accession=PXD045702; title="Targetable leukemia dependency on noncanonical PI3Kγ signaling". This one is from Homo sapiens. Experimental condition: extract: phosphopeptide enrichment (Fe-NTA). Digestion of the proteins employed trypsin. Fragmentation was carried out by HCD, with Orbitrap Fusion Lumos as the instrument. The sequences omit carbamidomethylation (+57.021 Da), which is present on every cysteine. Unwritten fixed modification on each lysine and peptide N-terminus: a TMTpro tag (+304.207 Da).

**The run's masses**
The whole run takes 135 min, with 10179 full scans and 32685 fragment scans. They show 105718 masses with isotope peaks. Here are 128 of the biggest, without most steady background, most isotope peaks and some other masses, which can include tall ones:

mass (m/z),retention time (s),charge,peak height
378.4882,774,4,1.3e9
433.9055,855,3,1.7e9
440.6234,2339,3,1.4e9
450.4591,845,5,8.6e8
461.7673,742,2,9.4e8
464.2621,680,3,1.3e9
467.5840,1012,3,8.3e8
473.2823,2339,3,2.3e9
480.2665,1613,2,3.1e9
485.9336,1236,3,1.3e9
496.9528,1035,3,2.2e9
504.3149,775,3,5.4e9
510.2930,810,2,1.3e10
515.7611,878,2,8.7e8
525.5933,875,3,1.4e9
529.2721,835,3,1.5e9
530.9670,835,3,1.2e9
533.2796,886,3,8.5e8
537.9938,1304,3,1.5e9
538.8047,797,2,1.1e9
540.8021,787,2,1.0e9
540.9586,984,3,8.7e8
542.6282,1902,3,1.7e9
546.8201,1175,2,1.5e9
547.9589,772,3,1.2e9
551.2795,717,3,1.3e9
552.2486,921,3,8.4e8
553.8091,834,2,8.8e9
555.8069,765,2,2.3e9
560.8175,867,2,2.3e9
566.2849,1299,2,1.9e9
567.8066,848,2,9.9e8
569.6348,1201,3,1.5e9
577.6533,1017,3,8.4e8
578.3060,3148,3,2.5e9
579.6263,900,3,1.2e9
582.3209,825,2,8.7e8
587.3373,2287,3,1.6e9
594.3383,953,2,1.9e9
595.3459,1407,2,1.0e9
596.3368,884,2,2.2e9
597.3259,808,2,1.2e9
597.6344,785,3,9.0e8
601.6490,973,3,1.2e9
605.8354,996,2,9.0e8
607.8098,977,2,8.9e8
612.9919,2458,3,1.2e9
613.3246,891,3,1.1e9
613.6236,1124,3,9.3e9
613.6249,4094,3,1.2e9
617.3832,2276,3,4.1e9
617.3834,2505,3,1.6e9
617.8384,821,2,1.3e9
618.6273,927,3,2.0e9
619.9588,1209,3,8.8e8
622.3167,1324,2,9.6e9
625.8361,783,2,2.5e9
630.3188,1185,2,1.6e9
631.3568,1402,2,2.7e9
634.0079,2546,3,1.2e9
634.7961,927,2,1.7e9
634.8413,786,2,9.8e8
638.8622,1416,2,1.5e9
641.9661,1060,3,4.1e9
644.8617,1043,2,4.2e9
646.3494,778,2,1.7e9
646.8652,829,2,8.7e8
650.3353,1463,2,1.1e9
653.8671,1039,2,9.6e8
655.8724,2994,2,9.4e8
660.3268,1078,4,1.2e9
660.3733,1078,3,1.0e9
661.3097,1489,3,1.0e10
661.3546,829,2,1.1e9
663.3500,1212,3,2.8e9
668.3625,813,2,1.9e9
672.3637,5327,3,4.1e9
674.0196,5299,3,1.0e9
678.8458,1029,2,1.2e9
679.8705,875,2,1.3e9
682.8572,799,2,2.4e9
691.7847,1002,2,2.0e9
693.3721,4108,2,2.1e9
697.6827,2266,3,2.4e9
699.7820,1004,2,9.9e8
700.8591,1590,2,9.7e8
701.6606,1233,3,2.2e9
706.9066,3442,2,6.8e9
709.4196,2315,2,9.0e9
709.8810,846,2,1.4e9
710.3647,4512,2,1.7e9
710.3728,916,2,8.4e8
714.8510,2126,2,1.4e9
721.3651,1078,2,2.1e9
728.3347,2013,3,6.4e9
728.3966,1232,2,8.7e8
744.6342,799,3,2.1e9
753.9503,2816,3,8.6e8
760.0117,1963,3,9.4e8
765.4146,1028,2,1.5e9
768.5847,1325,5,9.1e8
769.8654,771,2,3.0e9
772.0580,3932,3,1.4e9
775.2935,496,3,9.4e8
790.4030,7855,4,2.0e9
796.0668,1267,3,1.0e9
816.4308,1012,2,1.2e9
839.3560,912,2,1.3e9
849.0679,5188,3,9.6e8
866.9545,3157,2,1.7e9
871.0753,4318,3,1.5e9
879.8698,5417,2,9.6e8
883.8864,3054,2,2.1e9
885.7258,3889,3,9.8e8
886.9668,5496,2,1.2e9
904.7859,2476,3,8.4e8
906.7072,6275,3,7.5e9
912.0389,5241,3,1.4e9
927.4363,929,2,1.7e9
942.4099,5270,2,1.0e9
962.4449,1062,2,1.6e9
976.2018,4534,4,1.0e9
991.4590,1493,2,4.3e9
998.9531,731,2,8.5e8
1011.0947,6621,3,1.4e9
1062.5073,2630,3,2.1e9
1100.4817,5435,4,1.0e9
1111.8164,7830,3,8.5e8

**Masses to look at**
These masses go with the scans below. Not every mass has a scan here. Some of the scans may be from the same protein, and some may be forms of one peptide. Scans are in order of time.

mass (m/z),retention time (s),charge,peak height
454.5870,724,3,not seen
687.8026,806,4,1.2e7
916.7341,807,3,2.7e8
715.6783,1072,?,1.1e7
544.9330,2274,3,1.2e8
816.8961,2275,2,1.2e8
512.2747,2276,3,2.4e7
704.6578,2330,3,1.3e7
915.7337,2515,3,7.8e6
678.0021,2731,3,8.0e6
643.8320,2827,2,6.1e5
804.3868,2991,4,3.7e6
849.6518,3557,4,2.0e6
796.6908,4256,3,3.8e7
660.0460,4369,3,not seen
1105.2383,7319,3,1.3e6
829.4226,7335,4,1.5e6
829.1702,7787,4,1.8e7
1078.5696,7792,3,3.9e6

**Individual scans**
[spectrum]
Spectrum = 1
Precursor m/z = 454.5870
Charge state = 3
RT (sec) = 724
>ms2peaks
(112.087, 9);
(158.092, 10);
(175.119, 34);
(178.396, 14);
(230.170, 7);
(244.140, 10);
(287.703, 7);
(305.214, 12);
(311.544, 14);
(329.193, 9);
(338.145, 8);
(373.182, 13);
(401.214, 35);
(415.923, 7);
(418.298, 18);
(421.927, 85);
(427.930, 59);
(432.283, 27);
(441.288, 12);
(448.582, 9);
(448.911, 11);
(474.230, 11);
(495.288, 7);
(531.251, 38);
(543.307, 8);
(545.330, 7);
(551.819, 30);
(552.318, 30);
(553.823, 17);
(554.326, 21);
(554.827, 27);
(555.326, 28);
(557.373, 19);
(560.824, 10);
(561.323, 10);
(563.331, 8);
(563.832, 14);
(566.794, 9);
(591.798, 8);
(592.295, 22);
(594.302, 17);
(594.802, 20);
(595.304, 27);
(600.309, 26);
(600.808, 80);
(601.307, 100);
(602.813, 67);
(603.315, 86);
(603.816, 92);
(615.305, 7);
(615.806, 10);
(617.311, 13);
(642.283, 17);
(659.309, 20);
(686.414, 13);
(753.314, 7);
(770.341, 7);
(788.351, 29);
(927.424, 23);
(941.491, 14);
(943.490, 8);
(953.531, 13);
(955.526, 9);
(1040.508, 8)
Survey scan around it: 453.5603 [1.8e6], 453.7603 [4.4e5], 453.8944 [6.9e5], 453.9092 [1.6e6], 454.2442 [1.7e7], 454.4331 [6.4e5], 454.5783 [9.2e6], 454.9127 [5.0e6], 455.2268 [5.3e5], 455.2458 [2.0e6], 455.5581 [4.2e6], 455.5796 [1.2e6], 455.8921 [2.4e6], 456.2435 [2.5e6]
Rank 1: LREQGTES(-18.01)R
Certainty: probable
Labelled peaks:
- y5, 531.251
- y1, 175.119
- y7, 788.351
- y8-NH3, 927.424
- y6, 659.309
- b2-NH3, 557.373
- b1, 418.298
- y6-NH3, 642.283
- y3, 373.182
- b3-NH3, 686.414
- whole tag, 305.214
- p-NH3^3+, 448.911
- y4, 474.230
- y1-NH3, 158.092
- y2, 244.140
- imm. R-NH3, 112.087
- p-H2O^3+, 448.582
- y7-H2O, 770.341
- b6^2+, 495.288
- b2^2+, 287.703

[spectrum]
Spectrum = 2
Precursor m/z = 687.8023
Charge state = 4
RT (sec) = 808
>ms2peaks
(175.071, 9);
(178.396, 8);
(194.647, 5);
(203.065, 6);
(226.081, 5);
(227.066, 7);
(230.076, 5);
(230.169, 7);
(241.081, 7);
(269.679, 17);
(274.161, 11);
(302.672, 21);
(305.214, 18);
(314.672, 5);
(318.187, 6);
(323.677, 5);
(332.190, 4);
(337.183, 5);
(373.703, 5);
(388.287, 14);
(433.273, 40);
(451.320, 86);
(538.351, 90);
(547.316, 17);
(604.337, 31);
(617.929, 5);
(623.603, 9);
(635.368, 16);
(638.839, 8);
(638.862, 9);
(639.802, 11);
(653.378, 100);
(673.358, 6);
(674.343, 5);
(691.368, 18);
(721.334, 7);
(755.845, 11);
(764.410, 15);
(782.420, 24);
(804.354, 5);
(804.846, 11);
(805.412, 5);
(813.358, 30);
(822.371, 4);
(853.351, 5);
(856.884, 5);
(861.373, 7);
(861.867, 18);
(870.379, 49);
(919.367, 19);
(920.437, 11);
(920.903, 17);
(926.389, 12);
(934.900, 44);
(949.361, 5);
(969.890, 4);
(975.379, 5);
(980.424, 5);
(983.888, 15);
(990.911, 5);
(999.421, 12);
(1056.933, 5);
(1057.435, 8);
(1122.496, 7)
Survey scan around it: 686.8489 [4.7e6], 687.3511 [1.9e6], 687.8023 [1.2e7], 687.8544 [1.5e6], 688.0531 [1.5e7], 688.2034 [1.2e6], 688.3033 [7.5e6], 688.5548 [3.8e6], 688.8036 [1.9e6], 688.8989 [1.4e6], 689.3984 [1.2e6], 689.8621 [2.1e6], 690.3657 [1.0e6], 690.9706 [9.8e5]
Rank 1: QNGSNDSDRYS(+79.97)DNEEDSK
Certainty: confident
Labelled peaks:
- y3, 653.378
- y2, 538.351
- y1, 451.320
- b13-H3PO4^2+, 870.379
- b14-H3PO4^2+, 934.900
- b1, 433.273
- b3, 604.337
- b12-H3PO4^2+, 813.358
- y4, 782.420
- b13^2+, 919.367
- b4, 691.368
- whole tag, 305.214
- y2^2+, 269.679
- b2, 547.316
- y3-H2O, 635.368
- b14^2+, 983.888
- y4-H2O, 764.410
- b15-H3PO4^2+, 999.421
- b11-H3PO4^2+, 755.845
- b9^2+, 639.802
- b6, 920.437
- int(DS-CO), 175.071
- b16-H3PO4^2+ M+1, 1057.435
- b8, 1122.496
- b10^2+, 721.334
- y3-H2O^2+, 318.187
- b4-H2O, 673.358
- int(DS), 203.065
- b14-NH3^2+, 975.379
- b4-NH3, 674.343
- b5, 805.412
- y14-H3PO4^2+, 980.424
- b16-H3PO4^2+, 1056.933
- int(ND), 230.076
- y11-H3PO4^2+, 822.371

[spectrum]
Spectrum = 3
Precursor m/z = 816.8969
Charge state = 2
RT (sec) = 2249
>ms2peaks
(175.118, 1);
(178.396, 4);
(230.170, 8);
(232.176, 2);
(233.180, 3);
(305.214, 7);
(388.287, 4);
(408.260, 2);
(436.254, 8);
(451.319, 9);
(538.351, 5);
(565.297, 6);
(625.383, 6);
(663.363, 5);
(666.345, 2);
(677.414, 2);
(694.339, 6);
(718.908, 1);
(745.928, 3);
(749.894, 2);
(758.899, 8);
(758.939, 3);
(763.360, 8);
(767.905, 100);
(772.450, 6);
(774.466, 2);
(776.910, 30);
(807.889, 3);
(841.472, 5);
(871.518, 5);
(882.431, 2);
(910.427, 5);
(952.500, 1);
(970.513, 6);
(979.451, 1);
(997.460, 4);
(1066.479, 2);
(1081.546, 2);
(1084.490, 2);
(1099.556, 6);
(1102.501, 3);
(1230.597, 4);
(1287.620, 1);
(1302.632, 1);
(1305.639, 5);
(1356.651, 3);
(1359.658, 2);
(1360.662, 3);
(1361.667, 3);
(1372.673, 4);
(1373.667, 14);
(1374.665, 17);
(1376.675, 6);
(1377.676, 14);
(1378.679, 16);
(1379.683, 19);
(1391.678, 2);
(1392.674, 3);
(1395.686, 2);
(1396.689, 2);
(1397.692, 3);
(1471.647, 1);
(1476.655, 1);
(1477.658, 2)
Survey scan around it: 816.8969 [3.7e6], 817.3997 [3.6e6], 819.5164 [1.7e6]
Rank 1: MEES(+79.97)FSSK
Certainty: confident
Labelled peaks:
- p-H3PO4^2+, 767.905
- y1, 451.319
- b1, 436.254
- b4-H3PO4, 763.360
- whole tag, 305.214
- b2, 565.297
- y7-H3PO4, 1099.556
- y3, 625.383
- y4, 772.450
- y6-H3PO4, 970.513
- b3, 694.339
- b5-H3PO4, 910.427
- y5-H3PO4, 841.472
- y2, 538.351
- b6-H3PO4, 997.460
- p-H2O^2+, 807.889
- a1, 408.260
- b7-H3PO4, 1084.490
- a3, 666.345

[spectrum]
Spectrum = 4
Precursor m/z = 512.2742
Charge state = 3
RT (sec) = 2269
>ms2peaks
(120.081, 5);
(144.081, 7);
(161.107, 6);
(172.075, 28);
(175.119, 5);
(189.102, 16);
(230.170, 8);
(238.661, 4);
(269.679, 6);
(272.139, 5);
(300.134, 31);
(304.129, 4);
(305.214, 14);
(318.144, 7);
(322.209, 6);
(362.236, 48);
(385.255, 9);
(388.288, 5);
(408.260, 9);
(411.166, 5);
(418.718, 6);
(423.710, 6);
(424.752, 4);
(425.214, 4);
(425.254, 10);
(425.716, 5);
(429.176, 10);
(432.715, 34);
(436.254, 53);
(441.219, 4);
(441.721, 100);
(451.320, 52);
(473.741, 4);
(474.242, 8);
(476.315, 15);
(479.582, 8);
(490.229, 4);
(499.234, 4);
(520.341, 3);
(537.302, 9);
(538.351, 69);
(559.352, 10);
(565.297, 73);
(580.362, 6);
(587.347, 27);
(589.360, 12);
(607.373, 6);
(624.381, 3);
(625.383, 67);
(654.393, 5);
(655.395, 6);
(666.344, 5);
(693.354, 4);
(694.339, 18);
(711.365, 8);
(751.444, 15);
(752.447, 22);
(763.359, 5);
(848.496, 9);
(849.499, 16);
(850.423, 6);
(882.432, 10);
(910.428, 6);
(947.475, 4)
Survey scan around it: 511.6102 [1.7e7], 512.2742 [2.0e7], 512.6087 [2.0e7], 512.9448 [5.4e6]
Compared with scan 3, this peptide measures about 97.98 Da lighter. Recurring here: scan 3's b1, b2, b3, y1, y2 and y3.
Rank 1: MEES(-18.01)FSSK
Certainty: likely
Other possibilities: MEESFS(-18.01)SK (unlikely)
Too few site-determining ions to place the modification firmly.
Labelled peaks (first sequence):
- b2, 565.297
- y2, 538.351
- y3, 625.383
- b1, 436.254
- y1, 451.320
- b3, 694.339
- whole tag, 305.214
- a5, 882.432
- a2, 537.302
- a1, 408.260
- y3-H2O, 607.373
- b5, 910.428
- y2^2+, 269.679
- imm. F, 120.081
- a3, 666.344
- b4, 763.359
- int(S(-18.01)FS), 304.129
- y2-H2O, 520.341

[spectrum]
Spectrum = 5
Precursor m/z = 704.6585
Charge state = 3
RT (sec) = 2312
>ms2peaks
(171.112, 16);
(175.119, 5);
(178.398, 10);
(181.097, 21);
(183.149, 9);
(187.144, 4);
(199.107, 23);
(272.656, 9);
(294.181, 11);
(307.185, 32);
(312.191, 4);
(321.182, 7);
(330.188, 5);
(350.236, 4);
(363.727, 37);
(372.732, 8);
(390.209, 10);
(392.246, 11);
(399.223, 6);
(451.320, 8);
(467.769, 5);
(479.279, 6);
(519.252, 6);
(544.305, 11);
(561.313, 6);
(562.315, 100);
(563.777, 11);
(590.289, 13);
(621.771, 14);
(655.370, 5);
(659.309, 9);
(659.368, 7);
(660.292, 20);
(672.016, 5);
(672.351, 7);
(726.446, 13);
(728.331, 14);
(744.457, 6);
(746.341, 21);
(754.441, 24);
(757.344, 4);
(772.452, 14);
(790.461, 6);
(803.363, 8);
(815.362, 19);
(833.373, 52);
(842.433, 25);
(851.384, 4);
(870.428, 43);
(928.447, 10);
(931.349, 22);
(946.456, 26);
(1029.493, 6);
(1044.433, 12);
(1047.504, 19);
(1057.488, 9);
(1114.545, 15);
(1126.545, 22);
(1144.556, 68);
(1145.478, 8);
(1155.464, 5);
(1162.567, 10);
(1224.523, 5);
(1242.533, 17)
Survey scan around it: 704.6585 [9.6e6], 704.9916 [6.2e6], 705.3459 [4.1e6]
Rank 1: SST(+79.97)PLPTISSS(+79.97)AENTR
Certainty: probable
Other possibilities: SS(+79.97)TPLPTISSS(+79.97)AENTR (unlikely); SST(+79.97)PLPTISS(+79.97)SAENTR (unlikely)
Too few site-determining ions to place the modification firmly.
Labelled peaks (first sequence):
- b3-H3PO4, 562.315
- y11-H3PO4, 1144.556
- y8-H3PO4, 833.373
- b5, 870.428
- y9-H3PO4, 946.456
- a5, 842.433
- int(PT), 199.107
- y8, 931.349
- int(PT-H2O), 181.097
- y7-H3PO4, 746.341
- b3, 660.292
- y10-H3PO4, 1047.504
- y11, 1242.533
- int(PT-CO), 171.112
- y11^2+, 621.771
- b5-H3PO4, 772.452
- y5, 590.289
- y9, 1044.433
- b1, 392.246
- int(LPT-H2O), 294.181
- y3, 390.209
- y6-H3PO4, 659.309
- y10, 1145.478
- b4-H3PO4, 659.368
- y4, 519.252
- int(PTIS), 399.223
- b2, 479.279
- y1, 175.119
- y11-H2O, 1224.523
- b4, 757.344
- int(LPT), 312.191

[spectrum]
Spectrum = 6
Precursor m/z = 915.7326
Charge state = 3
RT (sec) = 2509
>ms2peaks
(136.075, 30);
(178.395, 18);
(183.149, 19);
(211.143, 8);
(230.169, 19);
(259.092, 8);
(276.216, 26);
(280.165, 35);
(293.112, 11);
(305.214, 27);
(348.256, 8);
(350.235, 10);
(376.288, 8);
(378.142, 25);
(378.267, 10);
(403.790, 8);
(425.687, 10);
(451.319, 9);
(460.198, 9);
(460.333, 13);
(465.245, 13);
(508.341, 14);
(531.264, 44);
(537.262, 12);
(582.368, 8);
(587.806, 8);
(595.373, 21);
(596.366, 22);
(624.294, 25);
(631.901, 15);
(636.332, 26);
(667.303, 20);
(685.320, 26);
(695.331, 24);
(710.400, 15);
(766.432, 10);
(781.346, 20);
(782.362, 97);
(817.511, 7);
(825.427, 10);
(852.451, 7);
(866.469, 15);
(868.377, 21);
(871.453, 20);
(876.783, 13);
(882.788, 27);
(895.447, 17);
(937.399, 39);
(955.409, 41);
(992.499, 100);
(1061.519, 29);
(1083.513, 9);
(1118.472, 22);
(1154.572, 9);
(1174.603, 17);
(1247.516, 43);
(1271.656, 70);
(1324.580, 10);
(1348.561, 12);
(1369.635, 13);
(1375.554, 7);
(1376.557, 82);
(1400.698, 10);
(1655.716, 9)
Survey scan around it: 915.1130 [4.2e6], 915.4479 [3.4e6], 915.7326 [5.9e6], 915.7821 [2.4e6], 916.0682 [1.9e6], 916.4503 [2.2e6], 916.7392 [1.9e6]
Rank 1: CSDNSSYEEPLS(+79.97)PISASSSTSR
Certainty: confident
Labelled peaks:
- y10, 992.499
- y8, 782.362
- b9, 1376.557
- y13-H3PO4, 1271.656
- y11-H3PO4^2+, 531.264
- b8, 1247.516
- b6, 955.409
- b6-H2O, 937.399
- imm. Y, 136.075
- y11-H3PO4, 1061.519
- whole tag, 305.214
- y13^2+, 685.320
- y13-H3PO4^2+, 636.332
- int(PLS(+79.97)), 378.142
- y6, 624.294
- y7, 695.331
- b7, 1118.472
- b5, 868.377
- b4, 781.346
- b3, 667.303
- int(PL-CO), 183.149
- y9, 895.447
- y12-H3PO4, 1174.603
- y13, 1369.635
- b1, 465.245
- a9, 1348.561
- y5, 537.262
- int(YE), 293.112
- y14-H3PO4, 1400.698
- b12-H3PO4, 1655.716
- y12-H3PO4^2+, 587.806
- int(EE), 259.092
- int(PL), 211.143

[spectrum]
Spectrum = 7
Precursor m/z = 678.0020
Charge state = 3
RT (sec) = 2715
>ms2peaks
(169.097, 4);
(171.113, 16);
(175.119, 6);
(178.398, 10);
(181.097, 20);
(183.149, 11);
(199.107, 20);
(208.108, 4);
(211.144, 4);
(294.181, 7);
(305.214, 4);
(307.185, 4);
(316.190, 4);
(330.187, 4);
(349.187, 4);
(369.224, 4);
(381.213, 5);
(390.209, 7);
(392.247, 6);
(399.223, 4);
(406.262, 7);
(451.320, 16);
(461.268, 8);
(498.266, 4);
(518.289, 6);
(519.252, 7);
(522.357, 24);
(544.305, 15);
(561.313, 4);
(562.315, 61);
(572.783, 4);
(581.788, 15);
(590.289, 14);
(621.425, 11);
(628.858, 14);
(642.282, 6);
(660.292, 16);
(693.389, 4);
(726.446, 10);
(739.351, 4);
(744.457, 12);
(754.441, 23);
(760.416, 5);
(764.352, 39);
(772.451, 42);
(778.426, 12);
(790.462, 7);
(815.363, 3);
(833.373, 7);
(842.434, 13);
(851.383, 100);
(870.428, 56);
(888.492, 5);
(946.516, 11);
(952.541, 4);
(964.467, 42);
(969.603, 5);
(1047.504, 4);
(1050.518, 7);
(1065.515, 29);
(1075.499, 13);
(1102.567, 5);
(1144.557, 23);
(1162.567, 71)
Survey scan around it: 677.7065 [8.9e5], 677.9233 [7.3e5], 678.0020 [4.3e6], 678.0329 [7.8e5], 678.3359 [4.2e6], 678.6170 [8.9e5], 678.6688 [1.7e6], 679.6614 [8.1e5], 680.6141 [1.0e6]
Compared with scan 5, the neutral mass is about 79.97 Da lighter. Shared peaks include that scan's b1, b3, b5, y1, y3, y4 and y5. Moved by the same mass, divided by the ion's charge: that scan's y8 to 851.383, y9 to 964.467, y10 to 1065.515, y11 to 1162.567, y11^2+ to 581.788.
Rank 1: SS(+79.97)TPLPTISSSAENTR
Certainty: likely
Other possibilities: SST(+79.97)PLPTISSSAENTR (unlikely)
Too few site-determining ions to place the modification firmly.
Labelled peaks (first sequence):
- y8, 851.383
- y11, 1162.567
- b3-H3PO4, 562.315
- b5, 870.428
- b5-H3PO4, 772.451
- y9, 964.467
- y7, 764.352
- y10, 1065.515
- y11-H2O, 1144.557
- int(TP-H2O), 181.097
- int(TP), 199.107
- int(TP-CO), 171.113
- b3, 660.292
- y11^2+, 581.788
- y5, 590.289
- a5, 842.434
- int(PL-CO), 183.149
- b2-H3PO4, 461.268
- b7-H2O, 1050.518
- y8-H2O, 833.373
- y3, 390.209
- y4, 519.252
- b3-H2O, 642.282
- y1, 175.119
- b1, 392.247
- int(PTIS), 399.223
- y10-H2O, 1047.504
- y11-H2O^2+, 572.783
- whole tag, 305.214
- int(PL), 211.144

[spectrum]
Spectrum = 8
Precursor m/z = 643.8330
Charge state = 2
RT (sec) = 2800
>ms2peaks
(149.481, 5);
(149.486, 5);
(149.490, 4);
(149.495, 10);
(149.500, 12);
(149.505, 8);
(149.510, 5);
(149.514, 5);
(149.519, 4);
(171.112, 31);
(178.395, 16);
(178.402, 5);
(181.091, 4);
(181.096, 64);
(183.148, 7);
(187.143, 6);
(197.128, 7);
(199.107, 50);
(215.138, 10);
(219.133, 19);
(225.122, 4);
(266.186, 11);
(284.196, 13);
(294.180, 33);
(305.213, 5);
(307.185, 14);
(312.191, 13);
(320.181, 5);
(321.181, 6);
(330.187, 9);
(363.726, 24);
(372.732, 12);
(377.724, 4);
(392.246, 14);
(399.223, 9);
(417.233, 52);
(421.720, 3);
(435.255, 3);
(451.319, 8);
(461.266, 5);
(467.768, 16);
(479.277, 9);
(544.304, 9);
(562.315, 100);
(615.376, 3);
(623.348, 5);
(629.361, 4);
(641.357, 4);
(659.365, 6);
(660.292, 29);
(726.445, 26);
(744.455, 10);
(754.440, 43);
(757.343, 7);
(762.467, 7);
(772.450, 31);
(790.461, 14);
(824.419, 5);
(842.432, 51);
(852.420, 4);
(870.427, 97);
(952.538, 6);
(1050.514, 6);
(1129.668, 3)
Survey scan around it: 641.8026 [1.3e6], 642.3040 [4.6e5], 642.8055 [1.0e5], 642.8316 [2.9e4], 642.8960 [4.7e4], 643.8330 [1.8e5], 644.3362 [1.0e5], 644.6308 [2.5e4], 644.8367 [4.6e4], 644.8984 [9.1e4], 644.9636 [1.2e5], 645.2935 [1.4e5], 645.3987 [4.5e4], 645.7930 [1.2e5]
Against scan 5, the neutral mass is about 825.30 Da lighter. Recurring here: scan 5's b1, b2, b3, b4 and b5. Shifted by that mass: that scan's y9 to 219.133 (y2 here), y10 to 320.181 (y3 here), y11 to 417.233 (y4 here).
Rank 1: SST(+79.97)PLPTIS
Certainty: confident
Labelled peaks:
- b3-H3PO4, 562.315
- b5, 870.427
- y4, 417.233
- a5, 842.432
- int(LPT-H2O), 294.180
- b5-H3PO4, 772.450
- b3, 660.292
- y2, 219.133
- b1, 392.246
- int(LPT), 312.191
- b2, 479.277
- y4-H2O, 399.223
- b4, 757.343
- b4-H3PO4, 659.365
- b7-H2O, 1050.514
- y3, 320.181
- whole tag, 305.213
- b2-H2O, 461.266
- b5-H2O, 852.420

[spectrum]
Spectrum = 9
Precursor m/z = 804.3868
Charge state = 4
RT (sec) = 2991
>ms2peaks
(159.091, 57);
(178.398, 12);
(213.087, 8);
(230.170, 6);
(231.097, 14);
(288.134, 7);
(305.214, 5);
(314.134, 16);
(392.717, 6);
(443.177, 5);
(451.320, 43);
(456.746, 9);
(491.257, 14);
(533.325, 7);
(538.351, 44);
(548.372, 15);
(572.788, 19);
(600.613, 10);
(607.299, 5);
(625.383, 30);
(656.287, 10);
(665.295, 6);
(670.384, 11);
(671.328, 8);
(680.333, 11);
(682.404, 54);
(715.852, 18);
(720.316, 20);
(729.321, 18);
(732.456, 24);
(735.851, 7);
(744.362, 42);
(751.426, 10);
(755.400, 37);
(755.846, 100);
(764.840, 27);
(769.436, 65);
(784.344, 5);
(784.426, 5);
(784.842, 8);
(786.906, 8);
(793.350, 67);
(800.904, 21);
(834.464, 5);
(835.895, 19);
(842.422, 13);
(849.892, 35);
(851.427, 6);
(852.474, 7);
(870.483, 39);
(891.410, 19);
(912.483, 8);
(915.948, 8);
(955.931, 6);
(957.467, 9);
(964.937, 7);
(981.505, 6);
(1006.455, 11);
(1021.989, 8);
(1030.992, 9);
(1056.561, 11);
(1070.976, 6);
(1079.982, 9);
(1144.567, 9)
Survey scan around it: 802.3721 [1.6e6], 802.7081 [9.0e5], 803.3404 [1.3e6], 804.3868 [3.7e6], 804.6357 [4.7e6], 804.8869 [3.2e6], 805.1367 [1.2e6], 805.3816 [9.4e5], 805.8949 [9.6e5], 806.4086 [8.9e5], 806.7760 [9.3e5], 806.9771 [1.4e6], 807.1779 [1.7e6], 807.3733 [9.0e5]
Rank 1: VEHNQS(+79.97)YSQAGITETEWTSGSSK
Certainty: confident
Labelled peaks:
- b11^2+, 793.350
- y5, 769.436
- imm. W, 159.091
- y4, 682.404
- y2, 538.351
- y1, 451.320
- b11-H3PO4^2+, 744.362
- y6, 870.483
- b12^2+, 849.892
- y3, 625.383
- b10^2+, 764.840
- b12-H3PO4^2+, 800.904
- b9-H2O^2+, 720.316
- b13-H2O^2+, 891.410
- b7-H3PO4^2+, 572.788
- b9^2+, 729.321
- b10-H3PO4^2+, 715.852
- b6-H3PO4^2+, 491.257
- int(TE), 231.097
- b9-H3PO4^2+, 680.333
- b15-H2O^2+, 1006.455
- y7, 1056.561
- b3, 670.384
- y5-H2O, 751.426
- b8-H2O^2+, 656.287
- b16-H3PO4^2+, 1030.992
- b16^2+, 1079.982
- b7-H3PO4, 1144.567
- b5^2+, 456.746
- b11-NH3^2+, 784.842
- int(TE-H2O), 213.087
- b14-H3PO4^2+, 915.948
- b5, 912.483
- b14^2+, 964.937
- b2, 533.325
- y6-H2O, 852.474
- int(WT), 288.134
- b16-H2O^2+, 1070.976
- b14-H2O^2+, 955.931
- b6-H3PO4, 981.505
- b13-H3PO4^2+, 851.427
- b4^2+, 392.717
- b8^2+, 665.295
- b11-H2O^2+, 784.344
- b4, 784.426
- whole tag, 305.214

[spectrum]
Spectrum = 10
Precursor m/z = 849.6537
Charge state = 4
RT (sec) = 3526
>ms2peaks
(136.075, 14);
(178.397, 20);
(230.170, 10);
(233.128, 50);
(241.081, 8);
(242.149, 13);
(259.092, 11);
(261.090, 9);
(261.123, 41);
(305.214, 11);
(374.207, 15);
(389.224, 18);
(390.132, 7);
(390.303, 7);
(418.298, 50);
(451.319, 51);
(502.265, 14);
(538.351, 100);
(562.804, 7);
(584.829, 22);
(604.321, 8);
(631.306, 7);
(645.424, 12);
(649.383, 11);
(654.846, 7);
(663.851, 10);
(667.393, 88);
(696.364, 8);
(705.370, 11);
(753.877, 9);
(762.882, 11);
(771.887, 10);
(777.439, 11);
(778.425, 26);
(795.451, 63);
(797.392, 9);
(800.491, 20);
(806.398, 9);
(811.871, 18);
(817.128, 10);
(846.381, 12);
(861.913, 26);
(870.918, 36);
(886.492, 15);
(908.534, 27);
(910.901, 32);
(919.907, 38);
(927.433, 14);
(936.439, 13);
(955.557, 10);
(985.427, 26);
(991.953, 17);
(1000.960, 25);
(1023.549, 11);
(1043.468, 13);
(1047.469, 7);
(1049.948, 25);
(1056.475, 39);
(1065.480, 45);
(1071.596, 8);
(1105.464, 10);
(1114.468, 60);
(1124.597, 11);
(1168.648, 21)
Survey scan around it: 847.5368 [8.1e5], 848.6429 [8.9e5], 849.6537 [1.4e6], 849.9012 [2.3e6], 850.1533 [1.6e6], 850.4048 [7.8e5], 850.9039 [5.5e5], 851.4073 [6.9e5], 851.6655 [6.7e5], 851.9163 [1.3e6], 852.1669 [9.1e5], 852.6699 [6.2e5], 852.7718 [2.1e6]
Rank 1: LPQQDHTT(+79.97)TTDSEMEEPYLQESK
Certainty: likely
Other possibilities: LPQQDHTTT(+79.97)TDSEMEEPYLQESK (unlikely); LPQQDHTTTT(+79.97)DSEMEEPYLQESK (unlikely)
Too few site-determining ions to place the modification firmly.
Labelled peaks (first sequence):
- y2, 538.351
- y3, 667.393
- y4, 795.451
- b16^2+, 1114.468
- y1, 451.319
- int(PY-CO), 233.128
- b1, 418.298
- b16-H3PO4^2+, 1065.480
- int(PY), 261.123
- b13^2+, 919.907
- b13-H3PO4^2+, 870.918
- b13-H2O^2+, 910.901
- y5, 908.534
- y4-NH3, 778.425
- b14^2+, 985.427
- b15^2+, 1049.948
- b15-H3PO4^2+, 1000.960
- y7^2+, 584.829
- y7, 1168.648
- y4-H2O^2+, 389.224
- b11^2+, 811.871
- b5, 886.492
- int(PYL), 374.207
- int(PYLQ), 502.265
- imm. Y, 136.075
- b14-H3PO4^2+, 936.439
- int(LQ), 242.149
- b12-H2O^2+, 846.381
- b6, 1023.549
- int(EE), 259.092
- y3-H2O, 649.383
- whole tag, 305.214
- b10-H3PO4^2+, 705.370
- y4-H2O, 777.439
- b11-H3PO4^2+, 762.882
- b7, 1124.597
- b16-H2O^2+, 1105.464
- int(EM), 261.090
- b12-H3PO4^2+, 806.398
- int(EE-H2O), 241.081
- y6, 1071.596
- b8-H3PO4^2+, 604.321
- b9-H3PO4^2+, 654.846
- b7^2+, 562.804
- int(PYLQE), 631.306
- a1, 390.303
- int(EME), 390.132

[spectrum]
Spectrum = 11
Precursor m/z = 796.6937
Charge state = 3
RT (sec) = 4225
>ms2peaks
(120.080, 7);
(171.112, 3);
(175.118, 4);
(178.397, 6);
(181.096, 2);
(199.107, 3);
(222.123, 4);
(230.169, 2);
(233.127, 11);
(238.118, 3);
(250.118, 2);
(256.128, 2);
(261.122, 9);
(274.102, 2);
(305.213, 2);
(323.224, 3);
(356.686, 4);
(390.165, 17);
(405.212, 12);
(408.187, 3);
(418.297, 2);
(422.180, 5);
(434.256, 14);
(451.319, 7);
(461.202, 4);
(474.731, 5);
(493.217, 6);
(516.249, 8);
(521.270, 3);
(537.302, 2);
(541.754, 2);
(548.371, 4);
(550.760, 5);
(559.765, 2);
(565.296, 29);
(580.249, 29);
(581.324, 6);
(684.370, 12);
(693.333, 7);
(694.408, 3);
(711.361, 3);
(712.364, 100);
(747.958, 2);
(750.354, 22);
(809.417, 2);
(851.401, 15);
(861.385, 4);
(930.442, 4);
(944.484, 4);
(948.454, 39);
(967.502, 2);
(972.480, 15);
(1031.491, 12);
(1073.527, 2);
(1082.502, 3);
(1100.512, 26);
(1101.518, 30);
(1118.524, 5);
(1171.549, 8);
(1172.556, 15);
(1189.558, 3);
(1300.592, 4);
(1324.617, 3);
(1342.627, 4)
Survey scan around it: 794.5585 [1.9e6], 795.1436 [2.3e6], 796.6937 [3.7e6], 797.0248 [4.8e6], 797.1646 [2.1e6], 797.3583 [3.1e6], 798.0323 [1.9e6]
Rank 1: EMFPYEAST(+79.97)PTGISASCR
Certainty: confident
Labelled peaks:
- b3, 712.364
- y9, 948.454
- b6, 1101.518
- b2, 565.296
- y5, 580.249
- y7, 750.354
- int(PYE), 390.165
- y8, 851.401
- b7, 1172.556
- b5, 972.480
- b1, 434.256
- y10-H3PO4, 1031.491
- a3, 684.370
- int(PY-CO), 233.127
- int(PY), 261.122
- y10-H3PO4^2+, 516.249
- y6, 693.333
- imm. F, 120.080
- y4, 493.217
- y9^2+, 474.731
- y3, 422.180
- y11-H3PO4, 1118.524
- b9-H3PO4, 1342.627
- int(PYEA), 461.202
- a5, 944.484
- y1, 175.118
- y9-H2O, 930.442
- int(GI), 171.112
- int(PT), 199.107
- y12-H3PO4, 1189.558
- int(PTG-H2O), 238.118
- a6, 1073.527
- y11-H3PO4^2+, 559.765
- whole tag, 305.213
- int(PTG), 256.128
- int(PT-H2O), 181.096
- b4, 809.417
- a2, 537.302

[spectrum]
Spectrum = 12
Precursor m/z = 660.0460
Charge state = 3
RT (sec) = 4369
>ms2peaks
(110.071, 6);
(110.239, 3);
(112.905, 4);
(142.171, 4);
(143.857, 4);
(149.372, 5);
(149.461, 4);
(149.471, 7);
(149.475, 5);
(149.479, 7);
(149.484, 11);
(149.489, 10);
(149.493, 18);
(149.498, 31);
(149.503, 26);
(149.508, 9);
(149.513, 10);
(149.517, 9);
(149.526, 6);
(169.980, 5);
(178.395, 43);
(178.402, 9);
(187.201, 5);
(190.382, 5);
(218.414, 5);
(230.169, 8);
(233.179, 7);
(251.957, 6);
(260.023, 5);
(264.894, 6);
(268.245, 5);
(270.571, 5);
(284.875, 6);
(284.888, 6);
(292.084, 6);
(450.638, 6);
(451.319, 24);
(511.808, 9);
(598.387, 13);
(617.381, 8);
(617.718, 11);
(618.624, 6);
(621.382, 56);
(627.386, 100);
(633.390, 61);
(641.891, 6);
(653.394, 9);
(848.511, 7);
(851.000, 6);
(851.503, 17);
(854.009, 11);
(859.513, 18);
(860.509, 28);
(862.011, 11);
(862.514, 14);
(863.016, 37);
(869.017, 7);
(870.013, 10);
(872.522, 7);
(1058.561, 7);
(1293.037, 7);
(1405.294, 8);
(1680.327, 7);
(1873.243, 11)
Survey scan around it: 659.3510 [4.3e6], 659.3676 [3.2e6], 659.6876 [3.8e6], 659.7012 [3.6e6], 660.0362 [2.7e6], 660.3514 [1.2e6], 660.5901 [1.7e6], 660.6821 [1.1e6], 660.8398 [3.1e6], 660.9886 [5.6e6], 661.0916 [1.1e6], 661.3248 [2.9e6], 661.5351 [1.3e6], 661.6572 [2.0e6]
Rank 1: no reliable match

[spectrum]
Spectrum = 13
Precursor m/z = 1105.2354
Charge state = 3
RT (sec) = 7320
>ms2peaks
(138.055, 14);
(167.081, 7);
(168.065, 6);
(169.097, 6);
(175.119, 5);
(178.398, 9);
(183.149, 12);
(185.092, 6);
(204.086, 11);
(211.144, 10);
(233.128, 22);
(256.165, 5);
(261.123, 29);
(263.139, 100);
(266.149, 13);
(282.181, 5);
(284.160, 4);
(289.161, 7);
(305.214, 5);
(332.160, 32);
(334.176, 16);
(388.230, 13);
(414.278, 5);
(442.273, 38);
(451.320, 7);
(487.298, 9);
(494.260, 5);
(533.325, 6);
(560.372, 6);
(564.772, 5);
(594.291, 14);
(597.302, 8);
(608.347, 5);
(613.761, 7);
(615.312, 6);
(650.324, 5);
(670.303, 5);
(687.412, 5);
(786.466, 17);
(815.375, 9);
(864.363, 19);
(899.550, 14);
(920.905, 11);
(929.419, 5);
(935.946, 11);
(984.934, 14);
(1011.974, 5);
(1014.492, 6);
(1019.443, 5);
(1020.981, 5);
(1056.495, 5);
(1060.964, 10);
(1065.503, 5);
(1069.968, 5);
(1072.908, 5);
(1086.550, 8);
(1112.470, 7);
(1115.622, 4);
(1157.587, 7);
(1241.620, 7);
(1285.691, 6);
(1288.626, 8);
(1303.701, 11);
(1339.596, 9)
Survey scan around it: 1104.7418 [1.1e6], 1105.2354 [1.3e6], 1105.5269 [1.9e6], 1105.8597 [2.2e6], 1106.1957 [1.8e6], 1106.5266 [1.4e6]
Rank 1: IDGPVISESTPIAETIMAS(+79.97)SNESLVVNR
Certainty: possible
Other possibilities: IDGPVISESTPIAETIMASS(+79.97)NESLVVNR (possible)
Too few site-determining ions to place the modification firmly.
Labelled peaks (first sequence):
- b5, 786.466
- b6, 899.550
- y3, 388.230
- b10, 1303.701
- y4, 487.298
- y12-H3PO4, 1288.626
- y10-H3PO4, 1086.550
- y2, 289.161
- y11-H3PO4, 1157.587
- b10-H2O, 1285.691
- b2, 533.325
- y1, 175.119
- y19^2+, 1056.495
- whole tag, 305.214
- b8, 1115.622

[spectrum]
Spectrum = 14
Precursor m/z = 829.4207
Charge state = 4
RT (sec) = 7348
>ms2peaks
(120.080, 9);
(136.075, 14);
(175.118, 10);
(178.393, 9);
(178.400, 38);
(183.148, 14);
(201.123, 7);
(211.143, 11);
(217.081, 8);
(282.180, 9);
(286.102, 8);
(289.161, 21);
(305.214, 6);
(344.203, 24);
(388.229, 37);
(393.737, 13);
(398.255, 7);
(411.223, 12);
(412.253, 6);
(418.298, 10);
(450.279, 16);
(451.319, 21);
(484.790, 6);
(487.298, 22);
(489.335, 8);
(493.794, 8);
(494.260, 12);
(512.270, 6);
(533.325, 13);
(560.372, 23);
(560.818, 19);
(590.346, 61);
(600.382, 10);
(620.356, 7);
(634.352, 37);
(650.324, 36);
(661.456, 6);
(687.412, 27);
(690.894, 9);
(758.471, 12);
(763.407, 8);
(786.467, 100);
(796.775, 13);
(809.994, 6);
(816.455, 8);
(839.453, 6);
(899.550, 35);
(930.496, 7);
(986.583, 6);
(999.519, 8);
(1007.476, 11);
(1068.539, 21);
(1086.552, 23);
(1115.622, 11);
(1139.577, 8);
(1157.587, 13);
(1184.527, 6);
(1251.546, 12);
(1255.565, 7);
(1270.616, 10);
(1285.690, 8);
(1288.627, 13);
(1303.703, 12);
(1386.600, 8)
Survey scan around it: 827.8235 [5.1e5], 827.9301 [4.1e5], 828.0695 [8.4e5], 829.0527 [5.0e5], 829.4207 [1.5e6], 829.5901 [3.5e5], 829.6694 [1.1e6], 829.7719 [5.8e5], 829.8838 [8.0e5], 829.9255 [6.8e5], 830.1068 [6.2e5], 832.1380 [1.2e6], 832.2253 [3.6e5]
Rank 1: IDGPVISESTPIAETIMASS(+79.97)NESLVVNR via the M+1 peak
Certainty: probable
Other possibilities: IDGPVISESTPIAETIMAS(+79.97)SNESLVVNR via the M+1 peak (unlikely)
Too few site-determining ions to place the modification firmly.
Labelled peaks (first sequence):
- b5, 786.467
- b3, 590.346
- y3, 388.229
- b6, 899.550
- y10-H3PO4, 1086.552
- y4, 487.298
- y2, 289.161
- int(PI-CO), 183.148
- b2, 533.325
- y12-H3PO4, 1288.627
- y11-H3PO4, 1157.587
- b10, 1303.703
- int(PIAE), 411.223
- a5, 758.471
- int(PI), 211.143
- b8, 1115.622
- y1, 175.118
- y5, 600.382
- b1, 418.298
- int(PIA), 282.180
- y12, 1386.600
- y7, 816.455
- y9-H3PO4, 999.519
- int(SE), 217.081
- b10-H2O, 1285.690
- y8, 930.496
- y11, 1255.565
- int(IS), 201.123
- int(PIAET), 512.270
- y10, 1184.527
- b7, 986.583
- whole tag, 305.214

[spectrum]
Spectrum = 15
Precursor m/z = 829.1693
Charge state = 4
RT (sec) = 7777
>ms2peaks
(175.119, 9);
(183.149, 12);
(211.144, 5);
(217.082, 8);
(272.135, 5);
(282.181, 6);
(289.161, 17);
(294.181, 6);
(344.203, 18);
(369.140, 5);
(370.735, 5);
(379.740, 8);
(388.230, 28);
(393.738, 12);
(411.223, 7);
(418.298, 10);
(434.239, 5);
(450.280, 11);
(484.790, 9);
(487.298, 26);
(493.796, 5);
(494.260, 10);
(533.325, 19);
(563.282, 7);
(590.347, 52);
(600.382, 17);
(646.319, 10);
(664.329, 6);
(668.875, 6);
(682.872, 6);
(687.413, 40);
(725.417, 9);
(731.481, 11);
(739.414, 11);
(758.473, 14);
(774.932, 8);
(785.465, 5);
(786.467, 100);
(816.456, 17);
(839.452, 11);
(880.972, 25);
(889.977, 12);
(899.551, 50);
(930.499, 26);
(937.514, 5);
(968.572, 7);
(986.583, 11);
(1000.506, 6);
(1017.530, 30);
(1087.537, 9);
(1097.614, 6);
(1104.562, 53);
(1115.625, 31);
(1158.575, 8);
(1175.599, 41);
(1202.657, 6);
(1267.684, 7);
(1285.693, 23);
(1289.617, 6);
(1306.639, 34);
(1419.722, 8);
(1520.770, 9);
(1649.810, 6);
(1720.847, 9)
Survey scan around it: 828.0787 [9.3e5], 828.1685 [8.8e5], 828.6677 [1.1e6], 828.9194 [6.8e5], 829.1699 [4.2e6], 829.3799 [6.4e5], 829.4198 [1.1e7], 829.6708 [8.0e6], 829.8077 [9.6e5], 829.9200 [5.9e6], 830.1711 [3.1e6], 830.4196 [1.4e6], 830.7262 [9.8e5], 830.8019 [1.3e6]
Rank 1: IDGPVISEST(+79.97)PIAETIMASSNESLVVNR
Certainty: probable
Other possibilities: IDGPVISES(+79.97)TPIAETIMASSNESLVVNR (unlikely)
Too few site-determining ions to place the modification firmly.
Labelled peaks (first sequence):
- b5, 786.467
- y10, 1104.562
- b3, 590.347
- b6, 899.551
- y11, 1175.599
- y12, 1306.639
- b8, 1115.625
- y9, 1017.530
- y3, 388.230
- y4, 487.298
- y8, 930.499
- b10-H3PO4, 1285.693
- b2, 533.325
- y2, 289.161
- y7, 816.456
- y5, 600.382
- a5, 758.473
- int(PI-CO), 183.149
- b7, 986.583
- b1, 418.298
- y1, 175.119
- y14, 1520.770
- y10-NH3, 1087.537
- y16, 1720.847
- int(SE), 217.082
- y11-NH3, 1158.575
- y13, 1419.722
- int(PIAE), 411.223
- b7-H2O, 968.572
- y15, 1649.810
- b8-H2O, 1097.614
- y9-NH3, 1000.506
- y12-NH3, 1289.617
- b9, 1202.657
- int(PIA), 282.181
- int(PI), 211.144
- y2-NH3, 272.135

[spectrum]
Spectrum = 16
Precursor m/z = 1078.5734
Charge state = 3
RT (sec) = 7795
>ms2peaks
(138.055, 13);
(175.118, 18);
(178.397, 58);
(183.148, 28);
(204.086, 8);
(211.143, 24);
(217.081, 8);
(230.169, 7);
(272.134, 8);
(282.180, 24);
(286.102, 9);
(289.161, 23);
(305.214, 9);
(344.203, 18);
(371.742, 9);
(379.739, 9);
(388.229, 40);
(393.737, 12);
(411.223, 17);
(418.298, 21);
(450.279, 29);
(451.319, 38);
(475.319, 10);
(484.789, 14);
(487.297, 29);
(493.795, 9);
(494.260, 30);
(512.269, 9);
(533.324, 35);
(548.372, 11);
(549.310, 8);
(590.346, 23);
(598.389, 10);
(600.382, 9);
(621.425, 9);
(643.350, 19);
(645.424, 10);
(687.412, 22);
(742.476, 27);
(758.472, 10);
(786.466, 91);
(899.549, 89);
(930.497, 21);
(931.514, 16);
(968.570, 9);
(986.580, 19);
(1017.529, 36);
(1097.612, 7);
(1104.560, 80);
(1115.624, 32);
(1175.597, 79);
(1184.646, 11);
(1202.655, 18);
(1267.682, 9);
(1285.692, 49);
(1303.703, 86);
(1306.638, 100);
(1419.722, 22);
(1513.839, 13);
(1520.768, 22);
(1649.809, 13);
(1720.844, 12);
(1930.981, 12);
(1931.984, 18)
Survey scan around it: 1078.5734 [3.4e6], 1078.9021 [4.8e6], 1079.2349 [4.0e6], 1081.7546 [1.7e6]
Against scan 15, the neutral mass is about 79.95 Da lighter. Recurring here: that scan's y9, y10, y11, y12, y13, y14, y15 and y16.
Rank 1: IDGPVISESTPIAETIMASSNESLVVNR
Certainty: confident
Labelled peaks:
- y12, 1306.638
- b5, 786.466
- b6, 899.549
- b10, 1303.703
- y10, 1104.560
- y11, 1175.597
- b10-H2O, 1285.692
- y3, 388.229
- y9, 1017.529
- b2, 533.324
- b8, 1115.624
- y4, 487.297
- int(PI-CO), 183.148
- int(PI), 211.143
- int(PIA), 282.180
- y2, 289.161
- b3, 590.346
- y14, 1520.768
- y13, 1419.722
- b1, 418.298
- y8, 930.497
- b7, 986.580
- y18 M+1, 1931.984
- b9, 1202.655
- y1, 175.118
- int(PIAE), 411.223
- y15, 1649.809
- b12, 1513.839
- y18, 1930.981
- y16, 1720.844
- b9-H2O, 1184.646
- a5, 758.472
- whole tag, 305.214
- y5, 600.382
- int(PIAET), 512.269
- b7-H2O, 968.570
- int(SE), 217.081
- y2-NH3, 272.134
- b8-H2O, 1097.612

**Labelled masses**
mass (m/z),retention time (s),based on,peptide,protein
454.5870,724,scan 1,LREQGTES(-18.01)R,TMPO
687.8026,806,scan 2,QNGSNDSDRYS(+79.97)DNEEDSK,TMPO
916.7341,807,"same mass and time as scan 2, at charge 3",QNGSNDSDRYS(+79.97)DNEEDSK,TMPO
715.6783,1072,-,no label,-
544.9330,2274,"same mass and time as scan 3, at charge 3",MEES(+79.97)FSSK,TMPO
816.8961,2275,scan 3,MEES(+79.97)FSSK,TMPO
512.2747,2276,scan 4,MEES(-18.01)FSSK (site uncertain),TMPO
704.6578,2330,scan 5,SST(+79.97)PLPTISSS(+79.97)AENTR (site uncertain),TMPO
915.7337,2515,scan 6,CSDNSSYEEPLS(+79.97)PISASSSTSR,PHC2
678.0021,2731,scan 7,SS(+79.97)TPLPTISSSAENTR (site uncertain),TMPO
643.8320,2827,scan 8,SST(+79.97)PLPTIS,TMPO
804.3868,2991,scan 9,VEHNQS(+79.97)YSQAGITETEWTSGSSK,TMPO
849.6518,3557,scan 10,LPQQDHTT(+79.97)TTDSEMEEPYLQESK (site uncertain),PHC2
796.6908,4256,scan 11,EMFPYEAST(+79.97)PTGISASCR,TMPO
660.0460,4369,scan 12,no label,-
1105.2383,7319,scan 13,IDGPVISESTPIAETIMAS(+79.97)SNESLVVNR (site uncertain),TMPO
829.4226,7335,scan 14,IDGPVISESTPIAETIMASS(+79.97)NESLVVNR via the M+1 peak (site uncertain),TMPO
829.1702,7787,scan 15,IDGPVISEST(+79.97)PIAETIMASSNESLVVNR (site uncertain),TMPO
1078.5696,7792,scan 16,IDGPVISESTPIAETIMASSNESLVVNR,TMPO

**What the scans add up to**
- Scans 1, 2, 3, 4, 5, 7, 8, 9, 11, 13, 14, 15 and 16: 8 peptides of Lamina-associated polypeptide 2, isoforms beta/gamma (TMPO, P42167). These scans cover residues 149-191, 217-239, 270-297, 347-364 and 382-389 of its 454 residues.
- Scans 6 and 10: 2 peptides of Polyhomeotic-like protein 2 (PHC2, Q8IXK0). These scans cover residues 610-632 and 740-761 of its 858 residues.